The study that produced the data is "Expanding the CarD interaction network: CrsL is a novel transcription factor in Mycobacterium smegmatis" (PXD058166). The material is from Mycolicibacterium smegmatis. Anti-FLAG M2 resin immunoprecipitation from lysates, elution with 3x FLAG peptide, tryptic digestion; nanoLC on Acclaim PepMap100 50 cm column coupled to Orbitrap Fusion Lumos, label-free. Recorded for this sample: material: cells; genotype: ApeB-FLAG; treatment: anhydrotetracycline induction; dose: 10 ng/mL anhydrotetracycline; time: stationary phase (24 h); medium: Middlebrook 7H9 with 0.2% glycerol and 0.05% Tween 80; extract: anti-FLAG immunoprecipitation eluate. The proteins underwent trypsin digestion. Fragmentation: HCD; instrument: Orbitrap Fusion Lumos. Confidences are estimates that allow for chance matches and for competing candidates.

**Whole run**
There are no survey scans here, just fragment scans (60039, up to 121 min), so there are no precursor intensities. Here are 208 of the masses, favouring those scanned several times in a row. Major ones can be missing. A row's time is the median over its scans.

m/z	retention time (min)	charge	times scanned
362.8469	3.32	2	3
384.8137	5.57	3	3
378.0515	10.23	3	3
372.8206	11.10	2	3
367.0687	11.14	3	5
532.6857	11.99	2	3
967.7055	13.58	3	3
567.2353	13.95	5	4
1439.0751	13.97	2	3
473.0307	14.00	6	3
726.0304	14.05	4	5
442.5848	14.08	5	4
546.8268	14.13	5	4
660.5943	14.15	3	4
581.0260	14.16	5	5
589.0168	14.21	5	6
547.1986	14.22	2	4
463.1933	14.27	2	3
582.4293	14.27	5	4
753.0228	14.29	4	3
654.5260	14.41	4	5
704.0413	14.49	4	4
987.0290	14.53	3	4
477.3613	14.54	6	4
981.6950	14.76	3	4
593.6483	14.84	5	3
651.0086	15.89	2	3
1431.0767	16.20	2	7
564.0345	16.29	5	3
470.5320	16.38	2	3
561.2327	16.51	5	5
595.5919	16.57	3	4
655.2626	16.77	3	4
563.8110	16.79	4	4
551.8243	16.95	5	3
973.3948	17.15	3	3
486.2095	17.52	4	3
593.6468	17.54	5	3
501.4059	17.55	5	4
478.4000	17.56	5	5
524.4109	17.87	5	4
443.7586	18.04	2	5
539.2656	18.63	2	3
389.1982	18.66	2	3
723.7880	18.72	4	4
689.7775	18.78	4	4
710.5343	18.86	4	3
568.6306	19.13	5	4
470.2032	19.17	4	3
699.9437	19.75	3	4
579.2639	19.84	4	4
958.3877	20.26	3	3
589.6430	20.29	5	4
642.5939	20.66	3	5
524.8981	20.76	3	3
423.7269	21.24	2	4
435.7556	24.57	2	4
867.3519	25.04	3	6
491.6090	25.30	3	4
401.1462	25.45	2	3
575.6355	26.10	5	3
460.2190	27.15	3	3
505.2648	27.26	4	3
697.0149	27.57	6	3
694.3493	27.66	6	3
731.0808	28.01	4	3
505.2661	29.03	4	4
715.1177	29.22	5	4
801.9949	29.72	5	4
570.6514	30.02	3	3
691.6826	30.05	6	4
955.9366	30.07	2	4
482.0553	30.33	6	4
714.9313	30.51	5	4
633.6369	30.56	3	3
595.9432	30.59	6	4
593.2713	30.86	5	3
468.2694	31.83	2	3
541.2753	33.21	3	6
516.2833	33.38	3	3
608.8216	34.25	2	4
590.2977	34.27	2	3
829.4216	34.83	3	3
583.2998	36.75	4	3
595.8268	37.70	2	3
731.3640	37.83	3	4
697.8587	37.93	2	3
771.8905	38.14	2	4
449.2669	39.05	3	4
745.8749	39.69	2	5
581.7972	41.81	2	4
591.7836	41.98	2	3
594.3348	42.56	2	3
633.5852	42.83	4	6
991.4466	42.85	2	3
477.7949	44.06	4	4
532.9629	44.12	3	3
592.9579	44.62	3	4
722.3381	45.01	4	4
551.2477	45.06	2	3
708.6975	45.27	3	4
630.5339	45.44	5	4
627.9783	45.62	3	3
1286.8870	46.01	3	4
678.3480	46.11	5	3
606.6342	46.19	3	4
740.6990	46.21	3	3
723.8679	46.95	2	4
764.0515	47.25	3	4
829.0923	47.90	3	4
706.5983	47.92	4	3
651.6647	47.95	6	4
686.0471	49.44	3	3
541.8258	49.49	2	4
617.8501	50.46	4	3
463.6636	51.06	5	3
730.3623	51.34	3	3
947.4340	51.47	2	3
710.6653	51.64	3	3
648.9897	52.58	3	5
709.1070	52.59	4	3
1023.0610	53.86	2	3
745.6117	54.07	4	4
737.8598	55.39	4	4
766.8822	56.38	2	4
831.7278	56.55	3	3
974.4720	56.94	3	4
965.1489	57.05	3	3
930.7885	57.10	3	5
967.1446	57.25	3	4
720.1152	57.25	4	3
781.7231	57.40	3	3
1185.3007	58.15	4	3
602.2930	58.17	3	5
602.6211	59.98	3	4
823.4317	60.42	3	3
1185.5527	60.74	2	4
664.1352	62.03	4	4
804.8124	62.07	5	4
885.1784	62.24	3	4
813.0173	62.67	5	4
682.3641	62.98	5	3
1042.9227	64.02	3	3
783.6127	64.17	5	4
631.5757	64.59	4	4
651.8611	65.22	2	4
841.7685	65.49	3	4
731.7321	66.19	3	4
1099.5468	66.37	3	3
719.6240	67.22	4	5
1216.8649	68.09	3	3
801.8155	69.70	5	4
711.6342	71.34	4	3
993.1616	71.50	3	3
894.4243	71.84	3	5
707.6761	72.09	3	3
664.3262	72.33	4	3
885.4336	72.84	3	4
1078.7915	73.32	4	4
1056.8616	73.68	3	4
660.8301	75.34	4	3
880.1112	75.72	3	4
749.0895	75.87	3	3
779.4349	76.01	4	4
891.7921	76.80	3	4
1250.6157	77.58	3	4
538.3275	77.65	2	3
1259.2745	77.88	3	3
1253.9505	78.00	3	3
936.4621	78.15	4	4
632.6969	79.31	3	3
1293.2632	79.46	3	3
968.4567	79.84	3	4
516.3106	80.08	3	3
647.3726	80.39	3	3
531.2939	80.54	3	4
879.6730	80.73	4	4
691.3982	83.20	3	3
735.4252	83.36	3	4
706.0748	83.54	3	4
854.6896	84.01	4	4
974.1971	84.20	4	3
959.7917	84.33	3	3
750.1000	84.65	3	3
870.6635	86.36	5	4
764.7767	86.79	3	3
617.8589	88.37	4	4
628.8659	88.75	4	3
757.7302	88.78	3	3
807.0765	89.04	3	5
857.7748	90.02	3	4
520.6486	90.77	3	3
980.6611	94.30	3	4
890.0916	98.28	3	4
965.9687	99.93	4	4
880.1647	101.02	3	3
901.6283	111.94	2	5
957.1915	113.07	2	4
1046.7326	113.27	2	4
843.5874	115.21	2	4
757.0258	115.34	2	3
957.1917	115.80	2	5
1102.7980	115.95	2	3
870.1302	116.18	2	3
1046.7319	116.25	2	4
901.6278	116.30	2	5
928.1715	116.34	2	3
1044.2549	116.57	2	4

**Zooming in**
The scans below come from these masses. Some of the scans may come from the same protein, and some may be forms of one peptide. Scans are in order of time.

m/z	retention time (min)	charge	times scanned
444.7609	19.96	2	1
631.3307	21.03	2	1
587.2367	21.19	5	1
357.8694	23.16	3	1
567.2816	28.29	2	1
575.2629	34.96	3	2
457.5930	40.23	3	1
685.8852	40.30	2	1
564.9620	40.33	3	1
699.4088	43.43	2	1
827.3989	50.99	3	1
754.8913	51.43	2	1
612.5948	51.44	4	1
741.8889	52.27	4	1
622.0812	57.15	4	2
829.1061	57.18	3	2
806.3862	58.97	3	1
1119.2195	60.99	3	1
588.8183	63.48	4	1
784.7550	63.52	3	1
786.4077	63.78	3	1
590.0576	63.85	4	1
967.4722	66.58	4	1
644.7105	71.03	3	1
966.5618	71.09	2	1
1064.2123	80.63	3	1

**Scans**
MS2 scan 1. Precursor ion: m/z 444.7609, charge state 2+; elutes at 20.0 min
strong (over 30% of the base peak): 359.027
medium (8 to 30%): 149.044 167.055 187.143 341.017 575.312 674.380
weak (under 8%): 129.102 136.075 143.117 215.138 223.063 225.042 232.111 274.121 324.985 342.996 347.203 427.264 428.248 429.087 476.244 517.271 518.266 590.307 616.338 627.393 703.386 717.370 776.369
Peak annotations: a2 at 187.143; b2 at 215.138; y3 at 347.203; y4 at 476.244; y5 at 575.312; y6 at 674.380
Candidate sequences:
  TLVVETAR 0.99

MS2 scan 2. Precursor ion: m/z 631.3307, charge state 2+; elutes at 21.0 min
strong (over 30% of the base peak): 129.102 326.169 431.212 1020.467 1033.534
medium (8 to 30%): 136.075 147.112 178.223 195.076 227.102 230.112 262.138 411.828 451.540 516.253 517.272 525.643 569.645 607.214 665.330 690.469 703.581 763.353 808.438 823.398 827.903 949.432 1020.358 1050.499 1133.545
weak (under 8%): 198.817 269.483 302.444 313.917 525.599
Peak annotations: y7 at 763.353; y8 at 949.432; y9 at 1020.467; y10 at 1133.545
Candidate sequences:
  KLAWETSAAER 0.90

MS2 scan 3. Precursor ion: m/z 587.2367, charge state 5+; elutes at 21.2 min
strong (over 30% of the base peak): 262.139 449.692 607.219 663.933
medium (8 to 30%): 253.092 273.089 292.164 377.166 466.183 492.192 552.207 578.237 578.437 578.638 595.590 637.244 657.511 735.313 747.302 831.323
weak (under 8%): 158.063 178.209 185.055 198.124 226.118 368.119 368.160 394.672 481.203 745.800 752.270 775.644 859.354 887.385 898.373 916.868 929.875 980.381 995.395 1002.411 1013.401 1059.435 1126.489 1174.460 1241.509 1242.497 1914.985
Peak annotations: nothing assigned
Candidate sequences: no reliable match

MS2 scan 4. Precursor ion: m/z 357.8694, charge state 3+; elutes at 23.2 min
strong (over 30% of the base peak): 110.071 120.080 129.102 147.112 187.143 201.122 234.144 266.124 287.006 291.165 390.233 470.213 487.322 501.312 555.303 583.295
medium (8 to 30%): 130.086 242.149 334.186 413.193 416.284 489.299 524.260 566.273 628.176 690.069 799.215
Peak annotations: imm H at 110.071; imm F at 120.080; y1-H2O at 129.102; y1-NH3 at 130.086; y1 at 147.112; y2 at 234.144; b3 at 266.124; y3 at 291.165; y10 3+ at 334.186; y4 at 390.233; b4 at 413.193; b5 at 470.213; y5 at 489.299; a6 at 555.303; b6 at 583.295
Candidate sequences:
  AGHFGLVVGSK 0.99

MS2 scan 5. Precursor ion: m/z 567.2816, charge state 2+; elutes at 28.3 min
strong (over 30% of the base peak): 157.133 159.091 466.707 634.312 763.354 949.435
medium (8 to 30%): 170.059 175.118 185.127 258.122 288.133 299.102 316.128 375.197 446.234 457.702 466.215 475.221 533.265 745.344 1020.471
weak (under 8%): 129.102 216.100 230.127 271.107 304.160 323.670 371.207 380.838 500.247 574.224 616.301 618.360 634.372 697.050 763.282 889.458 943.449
Compared with scan 2, this peptide measures about 128.10 Da lighter. Shared peaks include scan 2's y7, y8 and y9.
Peak annotations: a2 at 157.133; imm W at 159.091; y1 at 175.118; b2 at 185.127; int. AW-CO at 230.127; int. AW at 258.122; int. WE-CO at 288.133; y2 at 304.160; int. WE at 316.128; b3 at 371.207; y3 at 375.197; y4 at 446.234; y8-H2O 2+ at 466.215; y8-NH3 2+ at 466.707; y8 2+ at 475.221; b4 at 500.247; y5 at 533.265; y6-H2O at 616.301; y6 at 634.312; y7-H2O at 745.344; y7 at 763.354; y8 at 949.435; y9 at 1020.471
Candidate sequences:
  LAWETSAAER 0.99

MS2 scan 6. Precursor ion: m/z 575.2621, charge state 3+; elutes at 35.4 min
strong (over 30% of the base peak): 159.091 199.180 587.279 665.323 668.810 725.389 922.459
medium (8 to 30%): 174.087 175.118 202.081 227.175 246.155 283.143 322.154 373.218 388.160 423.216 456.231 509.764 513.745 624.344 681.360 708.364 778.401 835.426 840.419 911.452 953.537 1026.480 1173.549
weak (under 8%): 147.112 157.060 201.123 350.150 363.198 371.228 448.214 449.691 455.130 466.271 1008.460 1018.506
Peak annotations: imm W at 159.091; a2 at 174.087; y1 at 175.118; b2 at 202.081; int. WY-CO at 322.154; int. WY at 350.150; y6 2+ at 363.198; b3 at 388.160; y8 2+ at 456.231; y3 at 466.271; y9 2+ at 513.745; y10 2+ at 587.279; y5 at 624.344; y11 2+ at 668.810; y6-NH3 at 708.364; y6 at 725.389; y7 at 840.419; y8 at 911.452; y9 at 1026.480; y10 at 1173.549
Candidate sequences:
  NSWYFDADTGTYKR 0.99
Likely co-fragmented peptide: LLSGIYEPTR, 2+, precursor 574.82. Ions: b2 at 227.175; b4 at 371.228; y3 at 373.218; y5 at 665.323; y6 at 778.401; y7 at 835.426; y8 at 922.459

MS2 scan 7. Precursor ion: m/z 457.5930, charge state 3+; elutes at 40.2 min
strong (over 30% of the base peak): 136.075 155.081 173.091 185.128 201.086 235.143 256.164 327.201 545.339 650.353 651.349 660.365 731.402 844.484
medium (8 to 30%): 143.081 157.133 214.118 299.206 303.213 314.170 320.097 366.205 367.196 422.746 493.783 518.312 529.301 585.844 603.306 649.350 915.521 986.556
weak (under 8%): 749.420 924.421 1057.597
Peak annotations: int. AA at 143.081; int. LA-CO at 157.133; a2 at 173.091; int. LA at 185.128; b2 at 201.086; int. AAA at 214.118; int. LAA at 256.164; y2 at 303.213; b3 at 314.170; int. LAAA at 327.201; y6 2+ at 366.205; b4-H2O at 367.196; y7 2+ at 422.746; y9 2+ at 493.783; y10 2+ at 529.301; y4 at 545.339; y11 2+ at 585.844; y5 at 660.365; y6 at 731.402; y7 at 844.484; y8 at 915.521; y9 at 986.556; y10 at 1057.597
Candidate sequences:
  AELAAALADIERK 0.99

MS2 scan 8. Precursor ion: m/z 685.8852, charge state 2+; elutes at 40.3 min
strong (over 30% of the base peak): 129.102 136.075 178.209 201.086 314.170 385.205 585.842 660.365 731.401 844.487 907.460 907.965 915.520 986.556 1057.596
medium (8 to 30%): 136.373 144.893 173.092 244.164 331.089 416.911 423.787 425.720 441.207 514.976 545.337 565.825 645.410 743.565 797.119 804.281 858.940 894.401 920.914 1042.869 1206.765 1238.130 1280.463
The same neutral mass as scan 7, in a different charge state and at about the same time. Recurring here: that scan's y4, y5, y6, y7, y8, y9, y10 and y11 2+.
Peak annotations: y1-H2O at 129.102; a2 at 173.092; b2 at 201.086; b3 at 314.170; b4 at 385.205; y4 at 545.337; y11 2+ at 585.842; y5 at 660.365; y6 at 731.401; y7 at 844.487; y8 at 915.520; y9 at 986.556; y10 at 1057.596
Candidate sequences:
  AELAAALADIERK 0.99

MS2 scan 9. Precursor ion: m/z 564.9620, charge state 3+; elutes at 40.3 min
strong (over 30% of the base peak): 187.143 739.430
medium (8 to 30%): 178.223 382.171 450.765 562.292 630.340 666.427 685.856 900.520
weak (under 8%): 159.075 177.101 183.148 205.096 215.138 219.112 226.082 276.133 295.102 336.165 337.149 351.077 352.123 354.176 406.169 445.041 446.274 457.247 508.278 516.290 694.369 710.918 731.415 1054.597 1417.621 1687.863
Peak annotations: b2 at 159.075; y8 2+ at 450.765; y9 2+ at 508.278; y5 at 562.292; y11 2+ at 630.340; y12-NH3 2+ at 685.856; y12 2+ at 694.369; y8 at 900.520
Candidate sequences:
  TGFQMLDPIKTAQSR 0.90

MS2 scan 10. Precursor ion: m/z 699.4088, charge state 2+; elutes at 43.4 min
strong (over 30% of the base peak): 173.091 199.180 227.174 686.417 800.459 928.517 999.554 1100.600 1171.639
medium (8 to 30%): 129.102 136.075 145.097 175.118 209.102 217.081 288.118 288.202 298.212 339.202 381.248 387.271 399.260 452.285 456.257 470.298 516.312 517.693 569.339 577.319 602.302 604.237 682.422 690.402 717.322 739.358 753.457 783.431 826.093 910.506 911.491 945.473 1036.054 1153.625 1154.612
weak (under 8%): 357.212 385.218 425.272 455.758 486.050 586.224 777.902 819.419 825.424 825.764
Peak annotations: y1 at 175.118; a2 at 199.180; b2 at 227.174; y2 at 288.202; b3 at 298.212; int. LATA at 357.212; b4-H2O at 381.248; y3 at 387.271; b4 at 399.260; b5-H2O at 452.285; y8-H2O 2+ at 455.758; b5 at 470.298; y4 at 516.312; y11-H2O 2+ at 577.319; y6 at 686.417; precursor-H2O 2+ at 690.402; y7-NH3 at 783.431; y7 at 800.459; y8-H2O at 910.506; y8-NH3 at 911.491; y8 at 928.517; y9 at 999.554; y10 at 1100.600; y11-H2O at 1153.625; y11-NH3 at 1154.612; y11 at 1171.639
Candidate sequences:
  LLATAQNGLEVLR 0.99
Likely co-fragmented peptide: TADMQAIATEGMSQGLDKDYLKADNAAIIAHTK, 5+, precursor 699.15. Ions: b2 at 173.091; b3 at 288.118; y3 at 385.218; y4 at 456.257; y5 at 569.339; y6 at 682.422; y7 at 753.457

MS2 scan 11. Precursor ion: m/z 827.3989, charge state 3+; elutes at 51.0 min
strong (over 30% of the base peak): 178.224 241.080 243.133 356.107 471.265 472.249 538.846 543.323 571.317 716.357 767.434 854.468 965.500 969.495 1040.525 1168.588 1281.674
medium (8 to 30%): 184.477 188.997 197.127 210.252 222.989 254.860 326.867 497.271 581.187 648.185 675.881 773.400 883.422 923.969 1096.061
Peak annotations: nothing assigned
Candidate sequences: none found

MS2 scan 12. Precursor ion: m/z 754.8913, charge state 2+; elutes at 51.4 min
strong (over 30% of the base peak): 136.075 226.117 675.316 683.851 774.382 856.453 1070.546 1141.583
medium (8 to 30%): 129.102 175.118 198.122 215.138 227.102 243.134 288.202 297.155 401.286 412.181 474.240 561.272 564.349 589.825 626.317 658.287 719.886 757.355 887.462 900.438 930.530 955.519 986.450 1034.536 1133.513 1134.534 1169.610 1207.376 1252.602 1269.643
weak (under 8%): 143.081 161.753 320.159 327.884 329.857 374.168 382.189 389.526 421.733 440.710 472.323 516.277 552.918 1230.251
Peak annotations: imm Y at 136.075; b2 at 143.081; y1 at 175.118; y2 at 288.202; int. APQ at 297.155; y3 at 401.286; int. PQAD at 412.181; y4 at 564.349; y10-H2O 2+ at 626.317; y11 2+ at 683.851; y6 at 856.453; y7 at 955.519; y8 at 1070.546; y9 at 1141.583; y10 at 1269.643
Candidate sequences:
  AAPQADVYEYLIR 0.99

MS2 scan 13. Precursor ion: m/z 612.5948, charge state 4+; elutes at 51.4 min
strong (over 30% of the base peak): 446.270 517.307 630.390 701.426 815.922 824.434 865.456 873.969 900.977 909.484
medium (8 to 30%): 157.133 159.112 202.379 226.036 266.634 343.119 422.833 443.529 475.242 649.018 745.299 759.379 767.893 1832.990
Peak annotations: b6-H2O 2+ at 266.634; y4 at 446.270; b5-H2O at 475.242; y5 at 517.307; y6 at 630.390; y7 at 701.426; b15-NH3 2+ at 759.379; b15 2+ at 767.893; b16-NH3 2+ at 815.922; b16 2+ at 824.434; b17-NH3 2+ at 865.456; b17 2+ at 873.969; b18-NH3 2+ at 900.977; b18 2+ at 909.484
Candidate sequences:
  QGAHVGVLMETRPSALVAIAALSR 0.90

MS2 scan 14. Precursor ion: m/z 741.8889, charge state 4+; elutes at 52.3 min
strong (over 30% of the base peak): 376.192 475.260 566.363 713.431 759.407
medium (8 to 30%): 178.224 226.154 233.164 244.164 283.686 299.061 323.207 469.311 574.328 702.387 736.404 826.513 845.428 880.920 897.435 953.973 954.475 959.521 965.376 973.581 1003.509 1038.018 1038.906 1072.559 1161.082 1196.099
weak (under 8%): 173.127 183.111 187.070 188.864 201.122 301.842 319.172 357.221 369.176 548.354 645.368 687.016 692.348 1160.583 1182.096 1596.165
Peak annotations: int. TV-CO at 173.127; int. TV-H2O at 183.111; b2 at 187.070; int. TV at 201.122; y3 at 319.172; b4-H2O at 369.176; y4 at 376.192; y5 at 475.260; y6 at 574.328; y7 at 645.368; y8 at 702.387; y9 at 759.407; b16 2+ at 897.435; b17 2+ at 953.973; b17 2+ isotope at 954.475; y11 at 959.521; b18 2+ at 1003.509; b19-H2O 2+ at 1038.018; b22 2+ at 1160.583; b22 2+ isotope at 1161.082; b23 2+ at 1196.099
Candidate sequences:
  ADTVYC(cam)LTPLHHQSGLLVSLGGAVVGGSR 0.90

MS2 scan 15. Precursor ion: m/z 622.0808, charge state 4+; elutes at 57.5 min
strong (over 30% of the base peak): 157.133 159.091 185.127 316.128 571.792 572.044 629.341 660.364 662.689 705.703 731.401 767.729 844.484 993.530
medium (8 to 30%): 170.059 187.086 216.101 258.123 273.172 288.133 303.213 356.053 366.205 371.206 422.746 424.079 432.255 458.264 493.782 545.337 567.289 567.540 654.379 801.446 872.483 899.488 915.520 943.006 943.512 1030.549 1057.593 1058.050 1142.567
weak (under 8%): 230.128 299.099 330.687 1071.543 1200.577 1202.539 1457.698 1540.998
Against scan 7, this peptide measures about 1114.54 Da heavier. The peaks in common include scan 7's y5, y6, y6 2+, y7, y7 2+, y8, y9 2+ and y10.
Peak annotations: a2 at 157.133; imm W at 159.091; b2 at 185.127; int. AW-CO at 230.128; int. AW at 258.123; y4 2+ at 273.172; int. WE-CO at 288.133; y2 at 303.213; int. WE at 316.128; y5 2+ at 330.687; y6 2+ at 366.205; b3 at 371.206; y7 2+ at 422.746; y3 at 432.255; y8 2+ at 458.264; y9 2+ at 493.782; y4 at 545.337; y5 at 660.364; y19 3+ at 662.689; y20 3+ at 705.703; y6 at 731.401; y21 3+ at 767.729; y7 at 844.484; y17 2+ at 899.488; y8 at 915.520; y18 2+ at 943.006; y18 2+ isotope at 943.512; y19 2+ at 993.530; y10 at 1057.593; y20 2+ at 1058.050; y21-NH3 2+ at 1142.567
Candidate sequences:
  LAWETSAAERAELAAALADIERK 0.99

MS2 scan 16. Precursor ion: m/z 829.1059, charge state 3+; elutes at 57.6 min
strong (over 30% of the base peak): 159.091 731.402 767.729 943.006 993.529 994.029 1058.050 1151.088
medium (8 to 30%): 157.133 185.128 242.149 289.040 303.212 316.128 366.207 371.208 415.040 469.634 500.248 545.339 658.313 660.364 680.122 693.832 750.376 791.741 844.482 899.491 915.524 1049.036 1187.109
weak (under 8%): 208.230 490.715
Same neutral mass as scan 15, at another charge and at about the same time. The peaks in common include that scan's y6 2+, y7, y8, y17 2+, y18 2+, y19 2+, y20 2+ and y21 3+.
Peak annotations: a2 at 157.133; imm W at 159.091; b2 at 185.128; y2 at 303.212; int. WE at 316.128; y6 2+ at 366.207; b3 at 371.208; b4 at 500.248; y4 at 545.339; b12 2+ at 658.313; y5 at 660.364; y6 at 731.402; b14 2+ at 750.376; y21 3+ at 767.729; y7 at 844.482; y17 2+ at 899.491; y8 at 915.524; y18 2+ at 943.006; y19 2+ at 993.529; y19 2+ isotope at 994.029; y20-H2O 2+ at 1049.036; y20 2+ at 1058.050; y21 2+ at 1151.088
Candidate sequences:
  LAWETSAAERAELAAALADIERK 0.99

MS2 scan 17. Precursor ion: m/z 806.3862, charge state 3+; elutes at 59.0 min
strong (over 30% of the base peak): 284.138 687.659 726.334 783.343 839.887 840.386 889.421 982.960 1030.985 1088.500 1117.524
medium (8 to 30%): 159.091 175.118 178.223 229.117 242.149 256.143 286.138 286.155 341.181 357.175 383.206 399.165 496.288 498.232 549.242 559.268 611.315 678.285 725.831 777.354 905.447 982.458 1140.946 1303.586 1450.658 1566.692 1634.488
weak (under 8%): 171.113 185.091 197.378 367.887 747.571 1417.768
Peak annotations: imm W at 159.091; int. GI at 171.113; y1 at 175.118; int. ID at 229.117; b3 at 242.149; int. PW-CO at 256.143; int. PW at 284.138; int. GID at 286.138; int. WV at 286.155; int. PDK at 341.181; b4 at 357.175; int. PWV at 383.206; int. DPW at 399.165; int. PWVI at 496.288; int. DPWV at 498.232; y5 at 549.242; y10 2+ at 559.268; int. PWVID at 611.315; y6 at 678.285; y13 2+ at 725.831; y13 2+ isotope at 726.334; y7 at 777.354; y14 2+ at 783.343; y15 2+ at 839.887; y15 2+ isotope at 840.386; y16 2+ at 889.421; y8 at 905.447; y17 2+ at 982.458; b19-H2O 2+ at 982.960; y18 2+ at 1030.985; y19 2+ at 1088.500; y10 at 1117.524; y12 at 1303.586; y13 at 1450.658
Candidate sequences:
  AGIDPWVIDFGEPDKVEGGMER 0.99

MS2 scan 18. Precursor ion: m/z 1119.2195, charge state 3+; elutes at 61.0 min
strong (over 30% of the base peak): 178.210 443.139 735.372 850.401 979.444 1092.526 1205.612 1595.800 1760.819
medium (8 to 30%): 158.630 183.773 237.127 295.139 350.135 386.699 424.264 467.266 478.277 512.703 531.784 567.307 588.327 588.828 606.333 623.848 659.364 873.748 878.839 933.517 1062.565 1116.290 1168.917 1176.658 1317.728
Peak annotations: int. AYD at 350.135; b4 at 424.264; int. DPDD at 443.139; b10 2+ at 467.266; y4 at 478.277; b11 2+ at 531.784; b12 2+ at 588.327; b12 2+ isotope at 588.828; y5 at 606.333; b13 2+ at 623.848; b14 2+ at 659.364; y6 at 735.372; y7 at 850.401; b10 at 933.517; y8 at 979.444; b11 at 1062.565; y9 at 1092.526; y10 at 1205.612; b14 at 1317.728; b16 at 1595.800; y15 at 1760.819
Candidate sequences:
  GRPLPGGGQIELAAYDPDDDLILEDEQGFVR 0.90

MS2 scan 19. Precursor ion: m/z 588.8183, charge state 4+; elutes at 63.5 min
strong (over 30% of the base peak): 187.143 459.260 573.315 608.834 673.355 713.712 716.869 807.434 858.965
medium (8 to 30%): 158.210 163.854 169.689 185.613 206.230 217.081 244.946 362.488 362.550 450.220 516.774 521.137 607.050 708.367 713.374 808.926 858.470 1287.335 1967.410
Peak annotations: a2 at 187.143; int. SE at 217.081; y8 2+ at 459.260; y9 2+ at 516.774; y10 2+ at 573.315; y11 2+ at 608.834; y12 2+ at 673.355; y20 3+ at 713.374; y20 3+ isotope at 713.712; y13 2+ at 716.869; b8 at 807.434; y15 2+ at 808.926; y16 2+ at 858.470; y16 2+ isotope at 858.965
Candidate sequences:
  TLADHVVALSEAIDTVREVTGR 0.90

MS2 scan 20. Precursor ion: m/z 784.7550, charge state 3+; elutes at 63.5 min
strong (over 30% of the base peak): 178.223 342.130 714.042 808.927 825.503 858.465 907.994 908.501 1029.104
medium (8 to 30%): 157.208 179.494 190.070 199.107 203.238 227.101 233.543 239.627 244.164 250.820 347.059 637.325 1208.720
Peak annotations: b6 at 637.325; y15 2+ at 808.927; y16 2+ at 858.465; y17 2+ at 907.994; y17 2+ isotope at 908.501
Candidate sequences:
  TLADHVVALSEAIDTVREVTGR 0.60

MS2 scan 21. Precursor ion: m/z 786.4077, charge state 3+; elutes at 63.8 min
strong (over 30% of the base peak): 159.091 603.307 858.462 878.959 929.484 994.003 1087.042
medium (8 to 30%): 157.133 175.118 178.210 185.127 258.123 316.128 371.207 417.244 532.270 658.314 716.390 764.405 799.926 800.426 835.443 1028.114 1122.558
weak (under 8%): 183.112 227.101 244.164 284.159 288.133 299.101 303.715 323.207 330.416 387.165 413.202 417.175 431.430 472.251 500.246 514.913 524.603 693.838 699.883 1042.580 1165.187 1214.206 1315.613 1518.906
Against scan 15, the neutral mass is about 128.09 Da lighter. Shared peaks include that scan's b2 and b3. Shifted by that mass: that scan's y2 to 175.118 (y1 here), y4 to 417.244 (y3 here), y5 to 532.270 (y4 here), y6 to 603.307 (y5 here), y7 to 716.390 (y6 here).
Peak annotations: a2 at 157.133; imm W at 159.091; y1 at 175.118; b2 at 185.127; y4-NH3 2+ at 258.123; int. WE-CO at 288.133; int. WE at 316.128; b3 at 371.207; int. AWE at 387.165; int. WET at 417.175; y3 at 417.244; a4 at 472.251; b4 at 500.246; y4 at 532.270; y5 at 603.307; b12 2+ at 658.314; y13 2+ at 699.883; y6 at 716.390; y14 2+ at 764.405; y15 2+ at 799.926; y15 2+ isotope at 800.426; y16 2+ at 835.443; y8 at 858.462; y17 2+ at 878.959; y18 2+ at 929.484; y19 2+ at 994.003; y10 at 1042.580; y20 2+ at 1087.042; y21 2+ at 1122.558; b12 at 1315.613
Candidate sequences:
  LAWETSAAERAELAAALADIER 0.99

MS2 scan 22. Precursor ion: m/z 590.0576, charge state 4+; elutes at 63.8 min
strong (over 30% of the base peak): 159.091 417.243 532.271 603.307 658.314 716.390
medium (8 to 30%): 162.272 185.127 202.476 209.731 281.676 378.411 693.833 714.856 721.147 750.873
Same neutral mass as scan 21, at another charge and at about the same time. The peaks in common include scan 21's b2, b12 2+, y3, y4, y5 and y6.
Peak annotations: imm W at 159.091; b2 at 185.127; y3 at 417.243; y4 at 532.271; y5 at 603.307; b12 2+ at 658.314; b13 2+ at 714.856; y6 at 716.390
Candidate sequences:
  LAWETSAAERAELAAALADIER 0.90

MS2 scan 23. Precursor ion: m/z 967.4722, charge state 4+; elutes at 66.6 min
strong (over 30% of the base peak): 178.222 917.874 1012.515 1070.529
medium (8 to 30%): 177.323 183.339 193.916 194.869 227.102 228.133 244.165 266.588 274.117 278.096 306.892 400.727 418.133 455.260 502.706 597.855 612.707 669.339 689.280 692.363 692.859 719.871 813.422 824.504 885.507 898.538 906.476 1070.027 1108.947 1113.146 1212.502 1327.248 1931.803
Peak annotations: b2 at 228.133; b4 at 455.260; y12 2+ at 692.363; y12 2+ isotope at 692.859; y14 2+ at 813.422; y16 2+ at 906.476; y18 2+ at 1012.515; y19 2+ at 1070.027; y19 2+ isotope at 1070.529
Candidate sequences:
  NLNLPDGADVTDMEQIDPDSVELPGWYRPNPGLAR picked at isotope +2 0.60

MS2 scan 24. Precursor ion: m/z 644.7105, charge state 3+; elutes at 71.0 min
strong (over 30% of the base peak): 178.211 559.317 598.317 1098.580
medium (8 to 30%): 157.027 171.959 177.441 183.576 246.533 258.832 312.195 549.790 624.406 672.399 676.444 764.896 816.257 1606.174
Peak annotations: y10 2+ at 549.790; y5 at 559.317; y11 2+ at 598.317; b7 at 624.406; y6 at 672.399; y10 at 1098.580
Candidate sequences:
  LGAVAVLIPPDVDLAEAIR 0.90

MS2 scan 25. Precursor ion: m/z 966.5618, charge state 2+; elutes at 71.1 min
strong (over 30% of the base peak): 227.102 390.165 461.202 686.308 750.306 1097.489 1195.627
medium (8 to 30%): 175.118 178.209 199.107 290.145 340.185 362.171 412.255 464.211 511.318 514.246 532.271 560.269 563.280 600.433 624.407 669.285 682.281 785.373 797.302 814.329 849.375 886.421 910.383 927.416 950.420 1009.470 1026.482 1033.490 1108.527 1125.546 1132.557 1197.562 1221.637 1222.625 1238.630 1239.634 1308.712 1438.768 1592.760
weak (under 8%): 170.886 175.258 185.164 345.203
Peak annotations: y1 at 175.118; b5 at 412.255; b6 at 511.318; b7 at 624.407; y11 at 1195.627; y12 at 1308.712
Candidate sequences:
  LGAVAVLIPPDVDLAEAIR 0.90
Likely co-fragmented peptide: QAADQNADLVVLPEYAVFTVPTM(ox)DDR, 3+, precursor 965.47. Ions: y2 at 290.145; y6 at 750.306; b8 at 814.329; y7 at 849.375; b9 at 927.416; y8 at 950.420; b10 at 1026.482; y9 at 1097.489; b11 at 1125.546; b12 at 1238.630

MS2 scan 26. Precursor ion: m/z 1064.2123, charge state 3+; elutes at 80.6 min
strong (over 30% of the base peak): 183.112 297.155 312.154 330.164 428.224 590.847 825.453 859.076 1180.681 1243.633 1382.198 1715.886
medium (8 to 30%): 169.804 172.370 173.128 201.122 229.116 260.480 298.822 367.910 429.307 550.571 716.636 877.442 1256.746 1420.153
Peak annotations: a2 at 173.128; b2-H2O at 183.112; b2 at 201.122; int. PAQ at 297.155; b3-H2O at 312.154; b3 at 330.164; y4 at 428.224; y8 at 825.453; y24 2+ at 1243.633
Candidate sequences:
  VTEVFEPAQVVEFFATTDGQAVLANVSGHK 0.60

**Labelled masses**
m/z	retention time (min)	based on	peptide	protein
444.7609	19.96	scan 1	TLVVETAR	Long-chain acyl-CoA synthase (I7G3K0)
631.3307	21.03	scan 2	KLAWETSAAER	Hexapeptide transferase family protein (I7FB24)
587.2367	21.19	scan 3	no label	-
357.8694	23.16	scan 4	AGHFGLVVGSK	Long-chain acyl-CoA synthase (I7G3K0)
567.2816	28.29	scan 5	LAWETSAAER	Hexapeptide transferase family protein (I7FB24)
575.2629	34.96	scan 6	NSWYFDADTGTYKR	Long-chain acyl-CoA synthase (I7G3K0)
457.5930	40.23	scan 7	AELAAALADIERK	Hexapeptide transferase family protein (I7FB24)
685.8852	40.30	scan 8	AELAAALADIERK	Hexapeptide transferase family protein (I7FB24)
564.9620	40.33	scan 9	TGFQMLDPIKTAQSR	Long-chain acyl-CoA synthase (I7G3K0)
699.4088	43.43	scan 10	LLATAQNGLEVLR	Long-chain acyl-CoA synthase (I7G3K0)
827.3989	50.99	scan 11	no label	-
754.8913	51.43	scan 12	AAPQADVYEYLIR	Long-chain acyl-CoA synthase (I7G3K0)
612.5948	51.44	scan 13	QGAHVGVLMETRPSALVAIAALSR	Long-chain acyl-CoA synthase (I7G3K0)
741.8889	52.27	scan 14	ADTVYC(cam)LTPLHHQSGLLVSLGGAVVGGSR	Long-chain acyl-CoA synthase (I7G3K0)
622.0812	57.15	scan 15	LAWETSAAERAELAAALADIERK	Hexapeptide transferase family protein (I7FB24)
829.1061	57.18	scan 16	LAWETSAAERAELAAALADIERK	Hexapeptide transferase family protein (I7FB24)
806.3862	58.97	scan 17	AGIDPWVIDFGEPDKVEGGMER	Long-chain acyl-CoA synthase (I7G3K0)
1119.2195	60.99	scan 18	GRPLPGGGQIELAAYDPDDDLILEDEQGFVR	Long-chain acyl-CoA synthase (I7G3K0)
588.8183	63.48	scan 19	TLADHVVALSEAIDTVREVTGR	Long-chain acyl-CoA synthase (I7G3K0)
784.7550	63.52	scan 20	TLADHVVALSEAIDTVREVTGR (uncertain)	Long-chain acyl-CoA synthase (I7G3K0), if the peptide is right
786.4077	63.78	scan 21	LAWETSAAERAELAAALADIER	Hexapeptide transferase family protein (I7FB24)
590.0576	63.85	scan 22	LAWETSAAERAELAAALADIER	Hexapeptide transferase family protein (I7FB24)
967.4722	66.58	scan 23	NLNLPDGADVTDMEQIDPDSVELPGWYRPNPGLAR picked at isotope +2 (uncertain)	Long-chain acyl-CoA synthase (I7G3K0), if the peptide is right
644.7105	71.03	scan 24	LGAVAVLIPPDVDLAEAIR	Long-chain acyl-CoA synthase (I7G3K0)
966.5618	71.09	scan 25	LGAVAVLIPPDVDLAEAIR	Long-chain acyl-CoA synthase (I7G3K0)
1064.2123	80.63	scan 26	VTEVFEPAQVVEFFATTDGQAVLANVSGHK (uncertain)	Long-chain acyl-CoA synthase (I7G3K0), if the peptide is right

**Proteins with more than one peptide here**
- Scans 1, 4, 6, 9, 10, 12, 13, 14, 17, 18, 19, 24 and 25: 12 peptides of Long-chain acyl-CoA synthase (MSMEI_3678, I7G3K0). These scans cover residues 14-26, 97-140, 215-229, 321-344, 422-429, 495-537, 645-673, 771-801 and 963-976 of its 998 residues. Scans 20, 23 and 26 may belong here too.
- Scans 2, 5, 7, 8, 15, 16, 21 and 22: 5 peptides of Hexapeptide transferase family protein (MSMEI_1024, I7FB24). These scans cover residues 218-241 of its 247 residues.